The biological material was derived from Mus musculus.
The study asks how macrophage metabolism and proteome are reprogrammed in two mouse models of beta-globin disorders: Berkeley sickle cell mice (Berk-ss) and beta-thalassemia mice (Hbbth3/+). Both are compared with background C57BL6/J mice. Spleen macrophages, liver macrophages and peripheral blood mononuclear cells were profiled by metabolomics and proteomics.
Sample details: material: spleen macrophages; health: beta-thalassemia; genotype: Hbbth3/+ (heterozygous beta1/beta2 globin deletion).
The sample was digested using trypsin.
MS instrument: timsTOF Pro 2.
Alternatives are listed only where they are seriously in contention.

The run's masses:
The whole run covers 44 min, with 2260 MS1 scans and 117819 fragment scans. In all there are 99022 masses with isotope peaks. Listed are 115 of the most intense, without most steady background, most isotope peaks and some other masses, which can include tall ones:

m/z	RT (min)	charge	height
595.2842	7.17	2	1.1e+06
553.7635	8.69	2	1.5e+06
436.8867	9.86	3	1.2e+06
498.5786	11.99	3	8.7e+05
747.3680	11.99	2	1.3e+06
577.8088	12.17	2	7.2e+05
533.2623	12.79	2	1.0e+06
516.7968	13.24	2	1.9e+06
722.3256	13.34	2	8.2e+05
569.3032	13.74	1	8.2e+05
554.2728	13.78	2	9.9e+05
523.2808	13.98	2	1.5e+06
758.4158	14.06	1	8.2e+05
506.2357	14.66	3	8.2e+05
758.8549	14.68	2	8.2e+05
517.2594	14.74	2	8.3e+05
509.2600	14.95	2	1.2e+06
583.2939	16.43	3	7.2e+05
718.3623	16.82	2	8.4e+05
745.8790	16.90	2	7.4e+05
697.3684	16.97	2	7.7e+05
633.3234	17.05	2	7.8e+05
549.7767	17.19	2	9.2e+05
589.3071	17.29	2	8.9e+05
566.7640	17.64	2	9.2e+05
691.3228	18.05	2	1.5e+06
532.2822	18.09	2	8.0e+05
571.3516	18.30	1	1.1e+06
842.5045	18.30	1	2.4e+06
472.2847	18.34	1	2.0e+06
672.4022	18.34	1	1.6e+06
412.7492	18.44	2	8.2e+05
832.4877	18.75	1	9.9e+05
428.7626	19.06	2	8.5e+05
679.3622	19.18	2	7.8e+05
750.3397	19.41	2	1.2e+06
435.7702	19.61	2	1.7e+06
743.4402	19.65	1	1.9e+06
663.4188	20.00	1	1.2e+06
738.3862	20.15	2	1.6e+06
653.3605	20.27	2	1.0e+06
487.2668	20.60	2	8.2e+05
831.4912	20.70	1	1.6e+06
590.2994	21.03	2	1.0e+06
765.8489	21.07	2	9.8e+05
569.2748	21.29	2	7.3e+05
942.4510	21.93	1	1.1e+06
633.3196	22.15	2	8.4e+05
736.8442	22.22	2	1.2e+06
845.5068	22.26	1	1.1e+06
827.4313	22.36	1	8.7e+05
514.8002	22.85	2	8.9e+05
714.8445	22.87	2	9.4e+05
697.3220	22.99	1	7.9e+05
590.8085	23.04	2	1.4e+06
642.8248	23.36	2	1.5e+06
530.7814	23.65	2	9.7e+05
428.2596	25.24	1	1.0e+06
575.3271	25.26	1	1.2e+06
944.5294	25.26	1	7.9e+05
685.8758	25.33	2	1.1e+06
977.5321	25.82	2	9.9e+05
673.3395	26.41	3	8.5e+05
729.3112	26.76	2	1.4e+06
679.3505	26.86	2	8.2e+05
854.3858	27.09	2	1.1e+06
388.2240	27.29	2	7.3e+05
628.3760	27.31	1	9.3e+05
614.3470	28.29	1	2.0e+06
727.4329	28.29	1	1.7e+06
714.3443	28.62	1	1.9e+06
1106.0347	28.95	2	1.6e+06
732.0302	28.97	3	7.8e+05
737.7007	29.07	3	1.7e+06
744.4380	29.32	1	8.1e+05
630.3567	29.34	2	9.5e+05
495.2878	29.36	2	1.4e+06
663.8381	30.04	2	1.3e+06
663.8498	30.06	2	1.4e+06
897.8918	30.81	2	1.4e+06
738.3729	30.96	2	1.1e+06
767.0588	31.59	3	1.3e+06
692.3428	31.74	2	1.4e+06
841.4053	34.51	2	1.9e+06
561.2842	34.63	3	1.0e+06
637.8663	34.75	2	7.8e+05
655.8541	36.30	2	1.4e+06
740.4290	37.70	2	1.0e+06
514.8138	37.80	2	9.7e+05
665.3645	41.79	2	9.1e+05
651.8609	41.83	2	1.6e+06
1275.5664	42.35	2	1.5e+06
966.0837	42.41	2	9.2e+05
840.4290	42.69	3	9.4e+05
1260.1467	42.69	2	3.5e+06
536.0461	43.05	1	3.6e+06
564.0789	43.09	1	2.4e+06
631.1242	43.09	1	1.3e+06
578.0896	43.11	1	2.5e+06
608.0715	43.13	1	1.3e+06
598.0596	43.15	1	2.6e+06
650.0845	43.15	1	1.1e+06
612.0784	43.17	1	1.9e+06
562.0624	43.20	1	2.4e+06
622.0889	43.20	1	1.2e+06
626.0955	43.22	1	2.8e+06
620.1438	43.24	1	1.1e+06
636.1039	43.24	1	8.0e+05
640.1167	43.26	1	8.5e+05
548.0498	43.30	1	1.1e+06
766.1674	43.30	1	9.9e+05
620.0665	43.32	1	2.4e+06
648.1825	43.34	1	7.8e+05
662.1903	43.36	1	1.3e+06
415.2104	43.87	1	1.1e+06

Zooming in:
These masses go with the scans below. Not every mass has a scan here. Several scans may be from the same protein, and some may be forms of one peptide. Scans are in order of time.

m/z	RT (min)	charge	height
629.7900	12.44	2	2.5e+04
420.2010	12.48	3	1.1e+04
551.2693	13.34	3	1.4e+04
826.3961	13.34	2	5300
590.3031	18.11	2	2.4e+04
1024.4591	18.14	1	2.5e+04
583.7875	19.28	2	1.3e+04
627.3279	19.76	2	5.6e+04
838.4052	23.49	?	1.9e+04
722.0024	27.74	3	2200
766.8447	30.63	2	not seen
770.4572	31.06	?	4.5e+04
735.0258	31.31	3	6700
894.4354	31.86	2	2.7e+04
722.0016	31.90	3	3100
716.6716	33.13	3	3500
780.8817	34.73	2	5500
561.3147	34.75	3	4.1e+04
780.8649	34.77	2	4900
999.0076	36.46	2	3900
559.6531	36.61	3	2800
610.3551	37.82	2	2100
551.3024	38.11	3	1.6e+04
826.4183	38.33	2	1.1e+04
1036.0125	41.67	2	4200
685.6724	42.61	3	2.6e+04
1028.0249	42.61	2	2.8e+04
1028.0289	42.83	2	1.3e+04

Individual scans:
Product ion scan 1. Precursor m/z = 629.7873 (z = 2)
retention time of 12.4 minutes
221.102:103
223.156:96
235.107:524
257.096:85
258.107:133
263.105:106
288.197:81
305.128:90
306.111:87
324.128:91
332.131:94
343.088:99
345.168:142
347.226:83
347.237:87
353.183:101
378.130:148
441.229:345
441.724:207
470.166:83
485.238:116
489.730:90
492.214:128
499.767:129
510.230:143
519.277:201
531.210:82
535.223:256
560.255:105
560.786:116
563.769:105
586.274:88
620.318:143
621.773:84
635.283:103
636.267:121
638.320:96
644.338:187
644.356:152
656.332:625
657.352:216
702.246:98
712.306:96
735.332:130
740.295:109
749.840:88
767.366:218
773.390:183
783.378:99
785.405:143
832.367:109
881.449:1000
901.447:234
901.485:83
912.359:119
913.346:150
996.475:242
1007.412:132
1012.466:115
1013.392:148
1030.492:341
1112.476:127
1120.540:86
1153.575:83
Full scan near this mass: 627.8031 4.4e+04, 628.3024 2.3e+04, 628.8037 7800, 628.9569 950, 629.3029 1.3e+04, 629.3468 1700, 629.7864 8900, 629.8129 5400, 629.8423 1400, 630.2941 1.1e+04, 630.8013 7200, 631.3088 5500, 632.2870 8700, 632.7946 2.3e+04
Marked peaks: 347.226 y(3); 519.277 y(5); 656.332 y(6); 881.449 y(8); 441.229 y(8)^2+; 996.475 y(9); 263.105 b(2); 378.130 b(3); 740.295 b(6); 912.359 b(8); 1013.392 b(9); 1112.476 b(10); 638.320 y(6)-H2O; 767.366 y(7)-NH3; 489.730 y(9)-H2O^2+; 563.769 y(10)-NH3^2+; 235.107 a(2); 712.306 a(6); 535.223 internal-PQHGD
Call: DFDPQHGDTVK - 0.99

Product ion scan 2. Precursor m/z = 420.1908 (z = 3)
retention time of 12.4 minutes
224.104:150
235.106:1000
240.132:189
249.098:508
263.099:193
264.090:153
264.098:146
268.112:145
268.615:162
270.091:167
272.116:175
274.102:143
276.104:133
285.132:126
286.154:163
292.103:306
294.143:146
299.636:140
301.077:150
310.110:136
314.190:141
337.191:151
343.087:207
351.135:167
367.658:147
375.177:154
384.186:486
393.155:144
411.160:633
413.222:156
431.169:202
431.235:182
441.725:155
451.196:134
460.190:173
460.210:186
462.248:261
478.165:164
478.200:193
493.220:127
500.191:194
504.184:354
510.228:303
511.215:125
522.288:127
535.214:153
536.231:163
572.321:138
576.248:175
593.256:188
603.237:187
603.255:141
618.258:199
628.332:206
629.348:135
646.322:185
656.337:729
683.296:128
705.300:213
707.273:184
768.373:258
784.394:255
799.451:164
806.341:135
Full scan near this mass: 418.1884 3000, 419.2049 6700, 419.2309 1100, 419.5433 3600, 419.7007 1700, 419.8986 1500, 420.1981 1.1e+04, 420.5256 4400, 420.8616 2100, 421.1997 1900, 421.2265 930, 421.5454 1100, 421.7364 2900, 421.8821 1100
Marked peaks: 462.248 y(4); 656.337 y(6); 784.394 y(7); 263.099 b(2); 603.237 b(5); 384.186 y(7)-NH3^2+; 235.106 a(2); 274.102 internal-GDT; 310.110 internal-HGD; 411.160 internal-HGDT; 478.200 internal-DPQH
Call: DFDPQHGDTVK - 0.90

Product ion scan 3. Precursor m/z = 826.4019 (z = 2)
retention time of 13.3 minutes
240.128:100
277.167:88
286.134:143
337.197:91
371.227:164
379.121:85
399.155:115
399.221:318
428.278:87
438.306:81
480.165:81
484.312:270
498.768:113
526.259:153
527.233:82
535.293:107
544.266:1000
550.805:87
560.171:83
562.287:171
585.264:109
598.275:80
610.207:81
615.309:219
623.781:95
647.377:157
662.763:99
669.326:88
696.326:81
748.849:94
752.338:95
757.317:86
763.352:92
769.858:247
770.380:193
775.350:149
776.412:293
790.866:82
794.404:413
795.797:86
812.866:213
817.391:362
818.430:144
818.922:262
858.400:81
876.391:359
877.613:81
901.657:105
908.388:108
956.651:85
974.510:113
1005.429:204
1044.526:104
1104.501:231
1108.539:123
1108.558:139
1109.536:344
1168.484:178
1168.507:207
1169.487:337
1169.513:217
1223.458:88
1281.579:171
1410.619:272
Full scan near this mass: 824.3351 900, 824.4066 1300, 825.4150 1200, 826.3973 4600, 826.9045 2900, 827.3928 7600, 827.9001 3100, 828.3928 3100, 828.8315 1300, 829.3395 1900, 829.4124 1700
Marked peaks: 544.266 y(5); 615.309 y(6); 876.391 y(8); 1005.429 y(9); 1168.484 y(10); 1281.579 y(11); 1410.619 y(12); 769.858 y(13)^2+; 371.227 b(3); 484.312 b(4); 647.377 b(5); 776.412 b(6); 1108.539 b(9); 696.326 b(12)^2+; 526.259 y(5)-H2O; 598.275 y(6)-NH3; 1104.501 y(10)-CH4SO; 794.404 p-CH4SO^2+; 817.391 p-H2O^2+
Call: LKEIYENM[+15.9949]APGENK - 0.95

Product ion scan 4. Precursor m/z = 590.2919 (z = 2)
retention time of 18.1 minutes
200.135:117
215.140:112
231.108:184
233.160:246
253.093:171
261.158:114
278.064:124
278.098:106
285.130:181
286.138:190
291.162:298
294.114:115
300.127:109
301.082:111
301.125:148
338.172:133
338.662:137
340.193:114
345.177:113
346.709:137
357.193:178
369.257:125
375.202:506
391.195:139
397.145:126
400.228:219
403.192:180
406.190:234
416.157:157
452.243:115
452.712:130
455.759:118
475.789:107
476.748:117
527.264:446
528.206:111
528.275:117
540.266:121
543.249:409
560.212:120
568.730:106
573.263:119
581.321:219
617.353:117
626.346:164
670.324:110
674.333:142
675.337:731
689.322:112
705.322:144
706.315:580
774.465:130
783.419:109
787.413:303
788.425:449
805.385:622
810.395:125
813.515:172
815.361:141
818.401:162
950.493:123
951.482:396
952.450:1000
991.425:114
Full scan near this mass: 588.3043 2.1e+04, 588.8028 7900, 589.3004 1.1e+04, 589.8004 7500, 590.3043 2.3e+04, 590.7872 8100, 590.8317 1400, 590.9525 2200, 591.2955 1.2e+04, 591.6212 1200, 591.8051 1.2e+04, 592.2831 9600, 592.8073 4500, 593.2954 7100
Marked peaks: 291.162 y(3); 406.190 y(4); 543.249 y(5); 706.315 y(6); 805.385 y(7); 403.192 y(7)^2+; 952.450 y(8); 375.202 b(3); 357.193 b(3)-H2O; 397.145 internal-HDSG; 416.157 internal-YHD
Call: NLFVYHDSGK - 0.99

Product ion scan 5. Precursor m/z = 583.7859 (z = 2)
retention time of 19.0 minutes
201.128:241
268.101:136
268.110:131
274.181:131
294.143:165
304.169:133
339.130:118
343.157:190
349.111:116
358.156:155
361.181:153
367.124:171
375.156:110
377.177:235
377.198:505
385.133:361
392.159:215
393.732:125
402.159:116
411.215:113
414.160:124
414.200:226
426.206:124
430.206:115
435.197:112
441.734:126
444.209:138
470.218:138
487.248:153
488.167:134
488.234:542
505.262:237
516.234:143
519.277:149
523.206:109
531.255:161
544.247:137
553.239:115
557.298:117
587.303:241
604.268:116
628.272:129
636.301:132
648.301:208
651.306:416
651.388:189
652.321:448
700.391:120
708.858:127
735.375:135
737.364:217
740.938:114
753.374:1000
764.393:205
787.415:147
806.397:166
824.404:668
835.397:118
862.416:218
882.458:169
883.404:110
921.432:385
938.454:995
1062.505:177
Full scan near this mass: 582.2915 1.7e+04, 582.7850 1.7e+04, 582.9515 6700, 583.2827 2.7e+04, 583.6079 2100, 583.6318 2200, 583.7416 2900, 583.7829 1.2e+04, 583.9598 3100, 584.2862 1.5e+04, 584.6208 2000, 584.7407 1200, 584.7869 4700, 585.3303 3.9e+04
Marked peaks: 377.198 y(3); 505.262 y(4); 652.321 y(5); 753.374 y(6); 824.404 y(7); 938.454 y(8); 343.157 b(3); 414.200 b(4); 487.248 y(4)-H2O; 488.234 y(4)-NH3; 735.375 y(6)-H2O; 806.397 y(7)-H2O; 921.432 y(8)-NH3; 377.177 internal-TFQ
Call: DLNATFQTEK - 0.99

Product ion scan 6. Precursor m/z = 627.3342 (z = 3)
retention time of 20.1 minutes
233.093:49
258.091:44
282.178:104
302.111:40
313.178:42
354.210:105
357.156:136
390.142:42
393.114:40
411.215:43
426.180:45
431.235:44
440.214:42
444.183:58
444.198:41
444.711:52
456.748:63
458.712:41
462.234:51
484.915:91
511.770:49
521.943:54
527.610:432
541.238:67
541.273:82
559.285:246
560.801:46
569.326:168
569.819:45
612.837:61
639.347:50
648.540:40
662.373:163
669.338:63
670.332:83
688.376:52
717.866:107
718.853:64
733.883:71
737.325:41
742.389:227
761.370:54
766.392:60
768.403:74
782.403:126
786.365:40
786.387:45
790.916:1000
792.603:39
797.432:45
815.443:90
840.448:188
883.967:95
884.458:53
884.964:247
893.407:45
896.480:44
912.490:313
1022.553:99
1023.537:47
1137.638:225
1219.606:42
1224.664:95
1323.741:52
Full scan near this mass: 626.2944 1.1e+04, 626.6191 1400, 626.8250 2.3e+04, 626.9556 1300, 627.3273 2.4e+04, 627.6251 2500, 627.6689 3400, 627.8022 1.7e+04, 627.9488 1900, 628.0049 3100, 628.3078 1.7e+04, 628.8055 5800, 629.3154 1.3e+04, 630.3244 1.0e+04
Marked peaks: 462.234 y(3); 559.285 y(4); 815.443 y(6); 912.490 y(7); 456.748 y(7)^2+; 1137.638 y(9); 569.326 y(9)^2+; 1224.664 y(10); 612.837 y(10)^2+; 1323.741 y(11); 662.373 y(11)^2+; 742.389 y(12)^2+; 790.916 y(13)^2+; 527.610 y(13)^3+; 840.448 y(14)^2+; 883.967 y(15)^2+; 541.273 y(4)-H2O; 797.432 y(6)-H2O; 782.403 y(13)-NH3^2+; 282.178 b(3)-H2O; 258.091 internal-PC[+57.0215]; 354.210 internal-KPQ; 357.156 internal-VPC[+57.0215]; 669.338 internal-PC[+57.0215]VSPK
Call: LSVPC[+57.0215]VSPKPQKPWEK - 0.99

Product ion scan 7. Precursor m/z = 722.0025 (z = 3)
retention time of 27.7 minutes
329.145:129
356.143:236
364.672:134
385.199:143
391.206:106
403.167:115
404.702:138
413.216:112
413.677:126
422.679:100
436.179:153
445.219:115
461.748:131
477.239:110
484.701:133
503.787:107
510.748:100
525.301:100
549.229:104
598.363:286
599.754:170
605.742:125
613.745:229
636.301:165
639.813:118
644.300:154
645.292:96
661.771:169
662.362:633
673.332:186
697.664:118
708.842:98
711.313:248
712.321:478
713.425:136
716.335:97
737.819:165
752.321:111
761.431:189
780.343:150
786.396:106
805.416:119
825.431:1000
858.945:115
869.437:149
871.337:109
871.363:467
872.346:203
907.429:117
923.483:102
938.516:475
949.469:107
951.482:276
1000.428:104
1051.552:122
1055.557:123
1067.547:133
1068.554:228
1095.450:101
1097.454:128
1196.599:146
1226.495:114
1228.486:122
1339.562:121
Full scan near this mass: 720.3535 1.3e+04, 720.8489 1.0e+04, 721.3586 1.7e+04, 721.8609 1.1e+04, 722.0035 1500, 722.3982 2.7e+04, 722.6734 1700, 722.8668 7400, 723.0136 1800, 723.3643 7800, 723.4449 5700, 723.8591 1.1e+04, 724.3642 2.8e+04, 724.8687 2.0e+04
Marked peaks: 662.362 y(5); 825.431 y(6); 413.216 y(6)^2+; 938.516 y(7); 1067.547 y(8); 1196.599 y(9); 385.199 b(3); 711.313 b(6); 871.363 b(7); 436.179 b(7)^2+; 484.701 b(8)^2+; 1097.454 b(9); 549.229 b(9)^2+; 1226.495 b(10); 613.745 b(10)^2+; 1339.562 b(11); 598.363 y(5)-CH4SO; 761.431 y(6)-CH4SO; 404.702 y(6)-NH3^2+; 661.771 b(11)-NH3^2+; 716.335 p-NH3^3+; 356.143 internal-PEE
Call: MPRPDNC[+57.0215]PEELYNIM[+15.9949]IR - 0.99

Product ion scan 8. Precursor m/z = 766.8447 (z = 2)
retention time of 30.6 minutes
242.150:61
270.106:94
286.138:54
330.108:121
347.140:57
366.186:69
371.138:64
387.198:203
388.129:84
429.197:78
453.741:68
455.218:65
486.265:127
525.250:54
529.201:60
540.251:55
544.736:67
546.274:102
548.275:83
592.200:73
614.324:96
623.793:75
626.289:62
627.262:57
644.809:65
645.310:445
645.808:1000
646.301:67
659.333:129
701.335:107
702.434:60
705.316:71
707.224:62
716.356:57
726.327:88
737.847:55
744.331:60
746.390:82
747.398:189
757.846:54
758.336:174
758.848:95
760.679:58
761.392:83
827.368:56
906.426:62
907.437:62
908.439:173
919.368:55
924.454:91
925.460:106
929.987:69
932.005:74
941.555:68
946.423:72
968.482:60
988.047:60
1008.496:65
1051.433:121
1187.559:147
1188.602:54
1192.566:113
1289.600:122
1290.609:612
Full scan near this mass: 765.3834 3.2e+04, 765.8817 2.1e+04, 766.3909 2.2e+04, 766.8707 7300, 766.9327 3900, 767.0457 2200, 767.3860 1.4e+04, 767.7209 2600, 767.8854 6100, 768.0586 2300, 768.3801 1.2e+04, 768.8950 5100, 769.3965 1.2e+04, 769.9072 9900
Marked peaks: 387.198 y(3); 486.265 y(4); 614.324 y(5); 761.392 y(6); 924.454 y(7); 347.140 b(3); 919.368 b(7); 907.437 y(7)-NH3; 330.108 b(3)-NH3; 592.200 b(5)-NH3; 758.336 p-NH3^2+; 925.460 y(7) 13C
Call: QAM[+15.9949]FDYFQVPDR - 0.99

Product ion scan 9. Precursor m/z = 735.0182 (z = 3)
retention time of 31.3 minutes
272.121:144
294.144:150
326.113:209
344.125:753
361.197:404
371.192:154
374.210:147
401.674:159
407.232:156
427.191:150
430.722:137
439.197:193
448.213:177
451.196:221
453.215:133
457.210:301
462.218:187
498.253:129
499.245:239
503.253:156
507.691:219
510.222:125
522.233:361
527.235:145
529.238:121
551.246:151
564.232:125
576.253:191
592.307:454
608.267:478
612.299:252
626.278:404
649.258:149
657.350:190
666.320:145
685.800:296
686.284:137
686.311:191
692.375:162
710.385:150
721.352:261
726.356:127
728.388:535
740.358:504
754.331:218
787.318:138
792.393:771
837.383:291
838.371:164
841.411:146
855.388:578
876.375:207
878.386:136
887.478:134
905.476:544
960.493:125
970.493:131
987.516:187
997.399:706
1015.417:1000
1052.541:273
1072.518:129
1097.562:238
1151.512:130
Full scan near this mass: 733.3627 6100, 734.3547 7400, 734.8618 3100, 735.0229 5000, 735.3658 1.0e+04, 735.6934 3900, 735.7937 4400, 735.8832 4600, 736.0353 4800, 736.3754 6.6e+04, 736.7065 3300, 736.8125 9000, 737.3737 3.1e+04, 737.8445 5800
Marked peaks: 294.144 y(2); 407.232 y(3); 592.307 y(5); 721.352 y(6); 792.393 y(7); 905.476 y(8); 1052.541 y(9); 361.197 b(3); 1151.512 b(11); 576.253 b(11)^2+; 728.388 y(7)-CH4SO; 887.478 y(8)-H2O
Call: TMKPGSM[+31.9898]SVEAFLAEANLM[+15.9949]K - 0.35

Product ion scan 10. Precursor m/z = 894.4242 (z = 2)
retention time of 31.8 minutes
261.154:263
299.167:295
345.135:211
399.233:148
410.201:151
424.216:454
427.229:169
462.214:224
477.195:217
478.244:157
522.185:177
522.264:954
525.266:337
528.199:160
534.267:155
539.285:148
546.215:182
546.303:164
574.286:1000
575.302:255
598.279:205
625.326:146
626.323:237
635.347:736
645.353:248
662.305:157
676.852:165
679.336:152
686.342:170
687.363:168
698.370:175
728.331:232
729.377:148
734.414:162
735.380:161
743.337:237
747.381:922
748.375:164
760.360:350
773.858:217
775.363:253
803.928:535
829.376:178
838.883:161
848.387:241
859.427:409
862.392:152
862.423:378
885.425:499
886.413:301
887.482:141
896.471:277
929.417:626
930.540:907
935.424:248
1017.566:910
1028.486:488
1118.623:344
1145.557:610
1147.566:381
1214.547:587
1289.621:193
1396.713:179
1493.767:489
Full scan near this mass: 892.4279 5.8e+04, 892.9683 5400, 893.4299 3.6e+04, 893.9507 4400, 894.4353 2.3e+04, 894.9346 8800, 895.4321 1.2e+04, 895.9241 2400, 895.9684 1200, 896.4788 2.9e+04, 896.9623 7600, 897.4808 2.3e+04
Marked peaks: 261.154 y(2); 424.216 y(3); 525.266 y(4); 743.337 y(6); 929.417 y(7); 1028.486 y(8); 1214.547 y(10); 773.858 y(13)^2+; 299.167 b(4); 427.229 b(5); 760.360 b(8); 859.427 b(9); 679.336 y(6)-CH4SO; 829.376 y(15)-NH3^2+; 410.201 b(5)-NH3; 399.233 a(5); 862.423 p-CH4SO^2+; 885.425 p-H2O^2+
Call: LGAGQFGEVWM[+15.9949]ATYNK - 0.99

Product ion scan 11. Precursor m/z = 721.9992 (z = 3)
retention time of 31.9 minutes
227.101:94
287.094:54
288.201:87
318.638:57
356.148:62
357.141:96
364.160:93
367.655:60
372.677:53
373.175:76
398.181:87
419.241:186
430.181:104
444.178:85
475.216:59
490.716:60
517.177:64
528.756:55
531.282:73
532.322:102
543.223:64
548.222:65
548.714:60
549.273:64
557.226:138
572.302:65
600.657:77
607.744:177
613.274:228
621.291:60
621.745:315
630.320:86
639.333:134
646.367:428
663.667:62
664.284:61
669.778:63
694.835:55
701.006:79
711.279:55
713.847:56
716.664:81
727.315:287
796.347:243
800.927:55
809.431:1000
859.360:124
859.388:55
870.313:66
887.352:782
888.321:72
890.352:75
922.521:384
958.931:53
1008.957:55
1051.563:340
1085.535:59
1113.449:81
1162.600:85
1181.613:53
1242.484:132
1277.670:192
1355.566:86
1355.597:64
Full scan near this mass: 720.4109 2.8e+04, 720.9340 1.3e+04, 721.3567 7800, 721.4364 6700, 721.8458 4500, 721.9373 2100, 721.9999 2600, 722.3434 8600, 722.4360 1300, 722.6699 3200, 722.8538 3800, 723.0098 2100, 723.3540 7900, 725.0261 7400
Marked peaks: 288.201 y(2); 419.241 y(3); 532.322 y(4); 646.367 y(5); 809.431 y(6); 922.521 y(7); 1051.563 y(8); 1277.670 y(10); 639.333 y(10)^2+; 613.274 b(5); 727.315 b(6); 364.160 b(6)^2+; 887.352 b(7); 444.178 b(7)^2+; 1113.449 b(9); 557.226 b(9)^2+; 1242.484 b(10); 621.745 b(10)^2+; 1355.566 b(11); 1162.600 y(9)-H2O; 630.320 y(10)-H2O^2+; 549.273 b(5)-CH4SO; 870.313 b(7)-NH3; 548.222 b(9)-H2O^2+; 548.714 b(9)-NH3^2+; 669.778 b(11)-NH3^2+; 227.101 internal-PE
Call: M[+15.9949]PRPDNC[+57.0215]PEELYNIMIR - 0.99

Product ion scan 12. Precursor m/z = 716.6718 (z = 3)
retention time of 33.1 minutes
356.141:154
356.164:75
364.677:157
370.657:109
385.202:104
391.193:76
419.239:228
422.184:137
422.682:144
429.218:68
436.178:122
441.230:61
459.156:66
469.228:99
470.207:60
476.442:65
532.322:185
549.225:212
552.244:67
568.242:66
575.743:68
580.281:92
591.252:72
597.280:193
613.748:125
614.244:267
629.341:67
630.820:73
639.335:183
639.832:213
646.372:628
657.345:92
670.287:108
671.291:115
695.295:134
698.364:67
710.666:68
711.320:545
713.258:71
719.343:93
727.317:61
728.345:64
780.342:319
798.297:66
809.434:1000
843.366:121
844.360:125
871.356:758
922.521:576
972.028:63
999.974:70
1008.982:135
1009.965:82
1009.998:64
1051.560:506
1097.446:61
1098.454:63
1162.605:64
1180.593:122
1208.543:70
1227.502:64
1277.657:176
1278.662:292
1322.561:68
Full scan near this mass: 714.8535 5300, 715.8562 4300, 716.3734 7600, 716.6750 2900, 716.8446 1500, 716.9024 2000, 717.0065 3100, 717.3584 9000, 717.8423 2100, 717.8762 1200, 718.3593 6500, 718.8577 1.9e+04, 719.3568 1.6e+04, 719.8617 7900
Compared with scan 11, the neutral mass is about 15.98 Da lighter. Recurring here: scan 11's y(3), y(4), y(5), y(6), y(7), y(8), y(10) and y(10)^2+. Moved by the same mass, divided by the ion's charge: that scan's b(5) to 597.280, b(6) to 711.320, b(6)^2+ to 356.164, b(7) to 871.356, b(7)^2+ to 436.178.
Marked peaks: 419.239 y(3); 532.322 y(4); 646.372 y(5); 809.434 y(6); 922.521 y(7); 1051.560 y(8); 1180.593 y(9); 1277.657 y(10); 639.335 y(10)^2+; 719.343 y(11)^2+; 1008.982 y(16)^2+; 385.202 b(3); 597.280 b(5); 711.320 b(6); 356.164 b(6)^2+; 871.356 b(7); 436.178 b(7)^2+; 1097.446 b(9); 549.225 b(9)^2+; 613.748 b(10)^2+; 670.287 b(11)^2+; 629.341 y(5)-NH3; 1162.605 y(9)-H2O; 630.820 y(10)-NH3^2+; 999.974 y(16)-H2O^2+; 1322.561 b(11)-NH3; 710.666 p-H2O^3+; 391.193 internal-LYN; 469.228 internal-PEEL; 580.281 internal-PRPDN; 713.258 internal-PDNC[+57.0215]PE; 639.832 y(10)^2+ 13C; 1098.454 b(9) 13C
Call: MPRPDNC[+57.0215]PEELYNIMIR - 0.99

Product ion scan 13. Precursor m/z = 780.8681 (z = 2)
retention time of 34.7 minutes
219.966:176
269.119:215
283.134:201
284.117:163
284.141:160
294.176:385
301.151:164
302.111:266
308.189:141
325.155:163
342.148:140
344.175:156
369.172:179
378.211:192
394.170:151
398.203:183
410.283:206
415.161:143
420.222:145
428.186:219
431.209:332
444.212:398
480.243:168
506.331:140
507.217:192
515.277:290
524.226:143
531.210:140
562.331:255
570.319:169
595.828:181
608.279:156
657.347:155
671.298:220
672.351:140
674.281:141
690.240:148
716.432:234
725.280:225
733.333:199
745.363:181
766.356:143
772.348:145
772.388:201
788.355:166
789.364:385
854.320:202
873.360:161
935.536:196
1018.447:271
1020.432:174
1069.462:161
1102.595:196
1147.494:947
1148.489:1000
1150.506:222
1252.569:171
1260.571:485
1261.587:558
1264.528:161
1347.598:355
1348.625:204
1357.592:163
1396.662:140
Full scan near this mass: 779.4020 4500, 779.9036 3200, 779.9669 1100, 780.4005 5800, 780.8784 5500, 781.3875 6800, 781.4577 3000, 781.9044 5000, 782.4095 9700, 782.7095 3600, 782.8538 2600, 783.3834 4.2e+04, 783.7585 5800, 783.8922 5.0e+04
Marked peaks: 294.176 y(2); 788.355 y(5); 1018.447 y(7); 1147.494 y(8); 1260.571 y(9); 1347.598 y(10); 301.151 b(3); 283.134 b(3)-H2O; 284.117 b(3)-NH3; 772.348 p-NH3^2+; 1148.489 y(8) 13C
Call: VNSLETEEW[+31.9898]FFK - 0.85

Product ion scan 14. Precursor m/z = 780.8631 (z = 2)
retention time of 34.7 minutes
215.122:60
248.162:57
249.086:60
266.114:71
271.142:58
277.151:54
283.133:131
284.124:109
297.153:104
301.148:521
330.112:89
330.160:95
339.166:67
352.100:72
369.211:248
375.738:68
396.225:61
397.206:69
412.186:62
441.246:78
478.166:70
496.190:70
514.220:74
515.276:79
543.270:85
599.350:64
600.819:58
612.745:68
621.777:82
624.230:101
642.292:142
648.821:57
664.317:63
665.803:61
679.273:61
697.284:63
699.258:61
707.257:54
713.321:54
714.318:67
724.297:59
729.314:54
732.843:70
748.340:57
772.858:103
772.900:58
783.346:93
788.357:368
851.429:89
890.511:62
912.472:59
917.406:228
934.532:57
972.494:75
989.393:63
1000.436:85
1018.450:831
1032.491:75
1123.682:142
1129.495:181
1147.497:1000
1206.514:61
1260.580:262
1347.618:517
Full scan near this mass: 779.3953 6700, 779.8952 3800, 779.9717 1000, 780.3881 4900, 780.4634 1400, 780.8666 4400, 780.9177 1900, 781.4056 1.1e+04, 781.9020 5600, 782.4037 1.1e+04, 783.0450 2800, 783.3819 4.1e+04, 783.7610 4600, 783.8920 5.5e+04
The same precursor as scan 13 and at about the same time. Shared peaks include that scan's b(3), y(5), y(7), y(8), y(9) and y(10).
Marked peaks: 441.246 y(3); 788.357 y(5); 917.406 y(6); 1018.450 y(7); 1147.497 y(8); 1260.580 y(9); 1347.618 y(10); 301.148 b(3); 543.270 b(5); 277.151 y(2)-NH3; 642.292 y(4)-NH3; 1000.436 y(7)-H2O; 1129.495 y(8)-H2O; 621.777 y(9)-H2O^2+; 665.803 y(10)-NH3^2+; 284.124 b(3)-NH3; 396.225 b(4)-H2O; 397.206 b(4)-NH3; 624.230 internal-EEW[+31.9898]F
Call: VNSLETEEW[+31.9898]FFK - 0.90

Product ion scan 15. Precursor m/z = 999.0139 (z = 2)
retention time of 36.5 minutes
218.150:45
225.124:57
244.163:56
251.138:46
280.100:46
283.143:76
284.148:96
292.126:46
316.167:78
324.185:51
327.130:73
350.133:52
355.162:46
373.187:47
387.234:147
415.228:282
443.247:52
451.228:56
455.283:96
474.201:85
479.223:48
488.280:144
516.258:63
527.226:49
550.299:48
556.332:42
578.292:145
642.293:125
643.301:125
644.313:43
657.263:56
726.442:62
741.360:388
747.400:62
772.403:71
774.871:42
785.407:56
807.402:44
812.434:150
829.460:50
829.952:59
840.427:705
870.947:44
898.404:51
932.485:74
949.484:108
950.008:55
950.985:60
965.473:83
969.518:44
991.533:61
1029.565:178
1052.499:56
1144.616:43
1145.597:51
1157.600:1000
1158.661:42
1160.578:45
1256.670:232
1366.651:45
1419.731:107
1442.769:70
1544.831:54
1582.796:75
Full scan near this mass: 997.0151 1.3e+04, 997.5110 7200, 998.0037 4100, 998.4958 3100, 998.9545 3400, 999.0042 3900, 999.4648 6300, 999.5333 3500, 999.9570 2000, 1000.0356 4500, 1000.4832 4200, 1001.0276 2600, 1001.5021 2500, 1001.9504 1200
Marked peaks: 747.400 y(6); 932.485 y(8); 1157.600 y(10); 1256.670 y(11); 1419.731 y(12); 1582.796 y(13); 949.484 y(16)^2+; 415.228 b(4); 578.292 b(5); 741.360 b(6); 840.427 b(7); 550.299 a(5); 812.434 a(7); 316.167 internal-PAF; 373.187 internal-C[+57.0215]LV; 474.201 internal-FYY; 642.293 internal-PAFYY
Call: VPAFYYVPQANDC[+57.0215]LVLK - 0.90

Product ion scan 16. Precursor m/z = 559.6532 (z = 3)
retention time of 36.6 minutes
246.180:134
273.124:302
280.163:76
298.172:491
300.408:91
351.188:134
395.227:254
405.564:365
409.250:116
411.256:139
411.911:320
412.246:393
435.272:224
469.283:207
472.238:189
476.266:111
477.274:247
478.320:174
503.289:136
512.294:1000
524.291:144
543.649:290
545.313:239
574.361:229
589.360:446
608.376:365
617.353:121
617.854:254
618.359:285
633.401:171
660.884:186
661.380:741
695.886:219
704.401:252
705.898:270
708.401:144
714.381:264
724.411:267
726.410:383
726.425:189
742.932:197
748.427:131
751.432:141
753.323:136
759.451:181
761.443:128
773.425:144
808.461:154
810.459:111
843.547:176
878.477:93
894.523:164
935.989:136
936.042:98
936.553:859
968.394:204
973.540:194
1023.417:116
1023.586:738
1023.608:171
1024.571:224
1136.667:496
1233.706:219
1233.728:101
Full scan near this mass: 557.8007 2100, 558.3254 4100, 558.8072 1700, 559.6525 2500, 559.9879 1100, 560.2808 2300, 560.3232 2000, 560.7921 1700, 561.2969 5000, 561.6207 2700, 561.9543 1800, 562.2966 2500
Marked peaks: 476.266 y(4); 589.360 y(5); 726.410 y(6); 936.553 y(8); 1023.586 y(9); 512.294 y(9)^2+; 1136.667 y(10); 1233.728 y(11); 617.353 y(11)^2+; 660.884 y(12)^2+; 704.401 y(13)^2+; 810.459 y(15)^2+; 708.401 y(6)-H2O; 503.289 y(9)-H2O^2+; 695.886 y(13)-NH3^2+; 395.227 internal-PLSP
Call: GVLSSPLSPLHLLSEK - 0.99

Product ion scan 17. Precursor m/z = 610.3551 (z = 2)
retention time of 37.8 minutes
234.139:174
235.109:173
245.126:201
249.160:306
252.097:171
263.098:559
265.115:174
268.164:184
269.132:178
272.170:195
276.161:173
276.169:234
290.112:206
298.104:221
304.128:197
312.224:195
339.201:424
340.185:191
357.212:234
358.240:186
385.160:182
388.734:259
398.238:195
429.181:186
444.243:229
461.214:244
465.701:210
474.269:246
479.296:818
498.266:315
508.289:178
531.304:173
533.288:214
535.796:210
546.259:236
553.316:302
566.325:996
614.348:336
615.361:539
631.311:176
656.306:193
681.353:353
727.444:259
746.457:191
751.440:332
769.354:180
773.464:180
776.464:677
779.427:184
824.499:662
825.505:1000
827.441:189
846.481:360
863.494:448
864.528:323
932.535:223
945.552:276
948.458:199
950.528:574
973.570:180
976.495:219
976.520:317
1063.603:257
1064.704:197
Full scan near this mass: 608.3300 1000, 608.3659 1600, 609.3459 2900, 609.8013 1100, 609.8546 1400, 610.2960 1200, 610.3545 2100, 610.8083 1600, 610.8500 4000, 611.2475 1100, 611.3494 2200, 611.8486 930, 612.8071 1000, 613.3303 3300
Marked peaks: 479.296 y(4); 566.325 y(5); 776.464 y(7); 388.734 y(7)^2+; 863.494 y(8); 950.528 y(9); 1063.603 y(10); 357.212 b(4); 444.243 b(5); 339.201 b(4)-H2O; 535.796 b(11)-H2O^2+
Call: GVLSSPLSPLHL - 0.99

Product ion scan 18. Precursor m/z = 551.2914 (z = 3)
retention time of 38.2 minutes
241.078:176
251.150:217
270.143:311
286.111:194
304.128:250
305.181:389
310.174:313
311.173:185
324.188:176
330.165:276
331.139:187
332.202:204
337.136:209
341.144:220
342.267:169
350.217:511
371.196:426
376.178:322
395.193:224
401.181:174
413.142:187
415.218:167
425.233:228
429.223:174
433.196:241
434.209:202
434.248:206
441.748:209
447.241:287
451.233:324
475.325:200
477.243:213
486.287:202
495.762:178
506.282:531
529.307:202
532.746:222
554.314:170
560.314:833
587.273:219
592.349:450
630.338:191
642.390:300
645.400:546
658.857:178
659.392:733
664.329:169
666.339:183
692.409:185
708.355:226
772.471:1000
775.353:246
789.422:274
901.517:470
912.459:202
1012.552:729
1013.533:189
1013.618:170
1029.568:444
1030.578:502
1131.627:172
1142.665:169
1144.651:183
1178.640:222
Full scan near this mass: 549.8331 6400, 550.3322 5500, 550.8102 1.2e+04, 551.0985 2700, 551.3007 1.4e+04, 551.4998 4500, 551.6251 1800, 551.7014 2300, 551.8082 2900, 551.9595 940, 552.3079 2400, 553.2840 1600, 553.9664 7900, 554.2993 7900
Marked peaks: 310.174 y(2); 447.241 y(3); 560.314 y(4); 659.392 y(5); 772.471 y(6); 901.517 y(7); 1029.568 y(8); 1142.665 y(9); 658.857 y(11)^2+; 429.223 y(3)-H2O; 1012.552 y(8)-NH3; 506.282 y(8)-H2O^2+; 350.217 internal-VLH; 1030.578 y(8) 13C
Call: STFSSLQELVLHYK - 0.99

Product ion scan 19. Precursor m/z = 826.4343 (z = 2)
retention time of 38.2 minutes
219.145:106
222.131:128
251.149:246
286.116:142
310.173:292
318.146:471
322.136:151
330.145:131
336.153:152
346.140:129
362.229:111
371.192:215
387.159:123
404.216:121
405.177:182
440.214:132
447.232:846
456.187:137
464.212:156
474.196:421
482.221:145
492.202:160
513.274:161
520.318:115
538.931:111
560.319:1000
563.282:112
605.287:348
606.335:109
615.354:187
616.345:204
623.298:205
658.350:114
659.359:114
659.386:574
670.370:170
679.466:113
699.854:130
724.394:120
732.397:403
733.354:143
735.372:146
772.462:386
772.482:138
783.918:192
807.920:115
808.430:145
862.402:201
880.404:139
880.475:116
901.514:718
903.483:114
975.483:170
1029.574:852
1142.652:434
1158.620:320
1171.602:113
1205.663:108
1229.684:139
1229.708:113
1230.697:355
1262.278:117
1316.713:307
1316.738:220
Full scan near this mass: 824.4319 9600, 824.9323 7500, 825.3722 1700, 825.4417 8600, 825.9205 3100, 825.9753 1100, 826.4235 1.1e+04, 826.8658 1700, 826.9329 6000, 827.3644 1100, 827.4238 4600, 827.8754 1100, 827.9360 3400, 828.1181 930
Same neutral mass as scan 18, in a different charge state and at about the same time. The peaks in common include that scan's y(2), y(3), y(4), y(5), y(6), y(7), y(8) and y(9).
Marked peaks: 310.173 y(2); 447.232 y(3); 560.319 y(4); 659.386 y(5); 772.462 y(6); 901.514 y(7); 1029.574 y(8); 1142.652 y(9); 1229.684 y(10); 615.354 y(10)^2+; 1316.713 y(11); 732.397 y(12)^2+; 336.153 b(3); 623.298 b(6); 880.404 b(8); 1205.663 b(11); 606.335 y(10)-H2O^2+; 318.146 b(3)-H2O; 405.177 b(4)-H2O; 492.202 b(5)-H2O; 605.287 b(6)-H2O; 733.354 b(7)-H2O; 862.402 b(8)-H2O; 975.483 b(9)-H2O; 251.149 internal-LH; 371.192 internal-LQE
Call: STFSSLQELVLHYK - 0.99

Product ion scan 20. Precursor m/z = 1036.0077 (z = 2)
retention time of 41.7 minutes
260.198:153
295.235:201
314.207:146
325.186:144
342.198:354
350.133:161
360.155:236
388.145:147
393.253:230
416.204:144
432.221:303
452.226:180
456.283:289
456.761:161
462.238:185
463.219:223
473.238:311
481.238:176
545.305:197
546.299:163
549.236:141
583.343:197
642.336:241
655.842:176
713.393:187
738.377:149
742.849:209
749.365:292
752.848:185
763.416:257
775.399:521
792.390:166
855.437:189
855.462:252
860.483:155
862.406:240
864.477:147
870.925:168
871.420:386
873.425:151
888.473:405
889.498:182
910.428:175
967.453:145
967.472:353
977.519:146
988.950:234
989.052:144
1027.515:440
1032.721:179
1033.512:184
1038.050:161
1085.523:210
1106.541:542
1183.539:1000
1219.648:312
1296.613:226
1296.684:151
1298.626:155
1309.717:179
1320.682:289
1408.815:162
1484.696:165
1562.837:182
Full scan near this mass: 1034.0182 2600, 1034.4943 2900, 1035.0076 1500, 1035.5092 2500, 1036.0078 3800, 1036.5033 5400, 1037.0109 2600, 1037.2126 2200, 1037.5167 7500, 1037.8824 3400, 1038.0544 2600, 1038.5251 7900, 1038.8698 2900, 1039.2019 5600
Marked peaks: 432.221 y(3); 545.305 y(4); 763.416 y(6); 910.428 y(7); 967.472 y(8); 1183.539 y(10); 1296.613 y(11); 342.198 b(3); 775.399 b(7); 888.473 b(8); 314.207 a(3); 860.483 a(8); 1027.515 p-NH3^2+; 350.133 internal-DFS; 463.219 internal-IDFS
Call: LIDFSAQISEGM[+15.9949]AFIEQR - 0.90

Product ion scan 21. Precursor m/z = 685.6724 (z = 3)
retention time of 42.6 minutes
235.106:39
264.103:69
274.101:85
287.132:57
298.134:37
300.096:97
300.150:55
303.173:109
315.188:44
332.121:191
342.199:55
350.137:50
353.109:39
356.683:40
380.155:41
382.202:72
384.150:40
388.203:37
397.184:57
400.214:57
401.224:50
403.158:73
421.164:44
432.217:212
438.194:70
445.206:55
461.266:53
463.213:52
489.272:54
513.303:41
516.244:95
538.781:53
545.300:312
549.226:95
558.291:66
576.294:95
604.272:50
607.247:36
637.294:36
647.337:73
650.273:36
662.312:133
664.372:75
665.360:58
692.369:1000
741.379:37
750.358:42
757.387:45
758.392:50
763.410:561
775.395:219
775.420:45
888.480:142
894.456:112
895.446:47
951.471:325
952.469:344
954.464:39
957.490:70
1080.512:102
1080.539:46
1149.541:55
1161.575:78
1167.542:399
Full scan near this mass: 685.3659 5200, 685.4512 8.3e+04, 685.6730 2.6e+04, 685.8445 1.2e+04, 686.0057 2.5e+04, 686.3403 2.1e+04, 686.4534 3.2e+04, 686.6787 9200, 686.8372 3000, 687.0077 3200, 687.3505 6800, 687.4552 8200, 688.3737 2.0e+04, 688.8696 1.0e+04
Against scan 20, this peptide measures about 16.01 Da lighter. Shared peaks include that scan's b(3), b(7), b(8), y(3), y(4) and y(6). Moved by the same mass: scan 20's y(8) to 951.471, y(10) to 1167.542.
Marked peaks: 303.173 y(2); 432.217 y(3); 545.300 y(4); 692.369 y(5); 763.410 y(6); 382.202 y(6)^2+; 894.456 y(7); 951.471 y(8); 1080.512 y(9); 1167.542 y(10); 342.199 b(3); 489.272 b(4); 576.294 b(5); 647.337 b(6); 775.395 b(7); 888.480 b(8); 1161.575 b(11); 1149.541 y(10)-H2O; 558.291 b(5)-H2O; 757.387 b(7)-H2O; 957.490 b(9)-H2O; 235.106 internal-FS; 274.101 internal-SEG; 287.132 internal-SAQ; 463.213 internal-IDFS; 952.469 y(8) 13C
Call: LIDFSAQISEGMAFIEQR - 0.99

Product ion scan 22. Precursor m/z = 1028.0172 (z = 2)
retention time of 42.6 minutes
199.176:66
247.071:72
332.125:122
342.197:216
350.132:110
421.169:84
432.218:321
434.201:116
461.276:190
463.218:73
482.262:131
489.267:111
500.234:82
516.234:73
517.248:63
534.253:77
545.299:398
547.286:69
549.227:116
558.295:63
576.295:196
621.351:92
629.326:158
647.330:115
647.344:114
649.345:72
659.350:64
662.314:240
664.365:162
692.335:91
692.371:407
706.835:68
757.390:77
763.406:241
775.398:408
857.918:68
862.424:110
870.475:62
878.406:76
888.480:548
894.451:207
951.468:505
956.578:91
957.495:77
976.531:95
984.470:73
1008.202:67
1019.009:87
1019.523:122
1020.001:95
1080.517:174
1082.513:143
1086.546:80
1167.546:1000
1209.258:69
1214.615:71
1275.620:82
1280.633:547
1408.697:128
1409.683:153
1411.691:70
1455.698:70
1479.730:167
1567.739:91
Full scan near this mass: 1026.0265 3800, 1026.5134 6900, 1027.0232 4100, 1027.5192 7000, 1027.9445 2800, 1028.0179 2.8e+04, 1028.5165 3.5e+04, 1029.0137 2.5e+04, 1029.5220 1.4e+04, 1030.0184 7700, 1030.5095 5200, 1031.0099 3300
Same neutral mass as scan 21, in a different charge state and at about the same time. Shared peaks include that scan's y(3), y(4), y(5), y(6), y(7), y(8), y(9) and y(10).
Marked peaks: 432.218 y(3); 545.299 y(4); 692.371 y(5); 763.406 y(6); 894.451 y(7); 951.468 y(8); 1080.517 y(9); 1167.546 y(10); 1280.633 y(11); 1408.697 y(12); 1479.730 y(13); 342.197 b(3); 489.267 b(4); 576.295 b(5); 647.344 b(6); 775.398 b(7); 888.480 b(8); 558.295 b(5)-H2O; 629.326 b(6)-H2O; 757.390 b(7)-H2O; 870.475 b(8)-H2O; 957.495 b(9)-H2O; 1086.546 b(10)-H2O; 461.276 a(4); 1019.009 p-H2O^2+; 332.125 internal-DFS-H2O; 350.132 internal-DFS; 421.169 internal-DFSA; 434.201 internal-FSAQ; 463.218 internal-IDFS
Call: LIDFSAQISEGMAFIEQR - 0.99

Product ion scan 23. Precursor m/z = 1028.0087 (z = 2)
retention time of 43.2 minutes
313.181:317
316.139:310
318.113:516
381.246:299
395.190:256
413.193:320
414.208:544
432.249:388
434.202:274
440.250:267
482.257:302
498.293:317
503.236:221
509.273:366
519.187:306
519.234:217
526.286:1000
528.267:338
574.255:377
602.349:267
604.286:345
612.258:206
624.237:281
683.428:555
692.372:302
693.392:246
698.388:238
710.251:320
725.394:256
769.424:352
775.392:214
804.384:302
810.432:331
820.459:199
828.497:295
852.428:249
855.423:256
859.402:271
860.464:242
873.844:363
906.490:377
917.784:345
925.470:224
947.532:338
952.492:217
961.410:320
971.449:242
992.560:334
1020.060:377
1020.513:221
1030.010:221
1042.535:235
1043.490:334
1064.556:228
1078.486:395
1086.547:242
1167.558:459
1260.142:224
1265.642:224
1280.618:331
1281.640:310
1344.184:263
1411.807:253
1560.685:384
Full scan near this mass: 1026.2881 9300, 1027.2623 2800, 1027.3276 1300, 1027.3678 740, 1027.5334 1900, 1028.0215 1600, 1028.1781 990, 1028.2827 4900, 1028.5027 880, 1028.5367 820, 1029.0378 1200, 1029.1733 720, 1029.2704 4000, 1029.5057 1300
Same neutral mass as scan 21, at another charge. Recurring here: that scan's b(7), y(5) and y(10).
Marked peaks: 692.372 y(5); 1167.558 y(10); 1280.618 y(11); 775.392 b(7); 414.208 y(3)-H2O; 528.267 y(4)-NH3; 1086.547 b(10)-H2O
Call: LIDFSAQISEGMAFIEQR - 0.60

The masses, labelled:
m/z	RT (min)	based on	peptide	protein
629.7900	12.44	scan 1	DFDPQHGDTVK	Hck
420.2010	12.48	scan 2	DFDPQHGDTVK	Hck
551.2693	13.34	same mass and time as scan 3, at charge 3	LKEIYENM[+15.9949]APGENK	Psmd2
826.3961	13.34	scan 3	LKEIYENM[+15.9949]APGENK	Psmd2
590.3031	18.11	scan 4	NLFVYHDSGK	Adap2
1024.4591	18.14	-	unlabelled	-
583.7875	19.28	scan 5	DLNATFQTEK	Adap2
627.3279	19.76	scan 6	LSVPC[+57.0215]VSPKPQKPWEK	Hck
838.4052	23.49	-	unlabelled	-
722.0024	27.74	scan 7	MPRPDNC[+57.0215]PEELYNIM[+15.9949]IR	Hck
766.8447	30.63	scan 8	QAM[+15.9949]FDYFQVPDR	Nagk
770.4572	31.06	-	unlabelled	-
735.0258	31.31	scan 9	TMKPGSM[+31.9898]SVEAFLAEANLM[+15.9949]K (only a guess)	Hck, if the peptide is right
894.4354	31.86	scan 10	LGAGQFGEVWM[+15.9949]ATYNK	Hck
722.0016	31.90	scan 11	M[+15.9949]PRPDNC[+57.0215]PEELYNIMIR	Hck
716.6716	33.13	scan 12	MPRPDNC[+57.0215]PEELYNIMIR	Hck
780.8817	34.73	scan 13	VNSLETEEW[+31.9898]FFK	Hck
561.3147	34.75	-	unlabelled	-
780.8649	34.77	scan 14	VNSLETEEW[+31.9898]FFK	Hck
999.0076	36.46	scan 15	VPAFYYVPQANDC[+57.0215]LVLK	Adap2
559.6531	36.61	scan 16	GVLSSPLSPLHLLSEK	a variant or close relative of Adap2
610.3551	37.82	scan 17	GVLSSPLSPLHL	Adap2
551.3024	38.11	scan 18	STFSSLQELVLHYK	Hck
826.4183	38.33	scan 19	STFSSLQELVLHYK	Hck
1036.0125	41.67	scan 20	LIDFSAQISEGM[+15.9949]AFIEQR	Hck
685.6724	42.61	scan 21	LIDFSAQISEGMAFIEQR	Hck
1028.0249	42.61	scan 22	LIDFSAQISEGMAFIEQR	Hck
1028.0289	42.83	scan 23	LIDFSAQISEGMAFIEQR (uncertain)	Hck, if the peptide is right

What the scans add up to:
- Scans 1, 2, 6, 7, 10, 11, 12, 13, 14, 18, 19, 20, 21 and 22: 7 peptides of Tyrosine-protein kinase HCK (Hck, P08103). These scans cover residues 134-145, 184-194, 212-225, 235-250, 266-281, 356-373 and 474-490 of its 524 residues. Scans 9 and 23 may belong here too.
- Scans 4, 5, 15, 16 and 17: 5 peptides of Arf-GAP with dual PH domain-containing protein 2 (Adap2, Q8R2V5) or of its close relatives.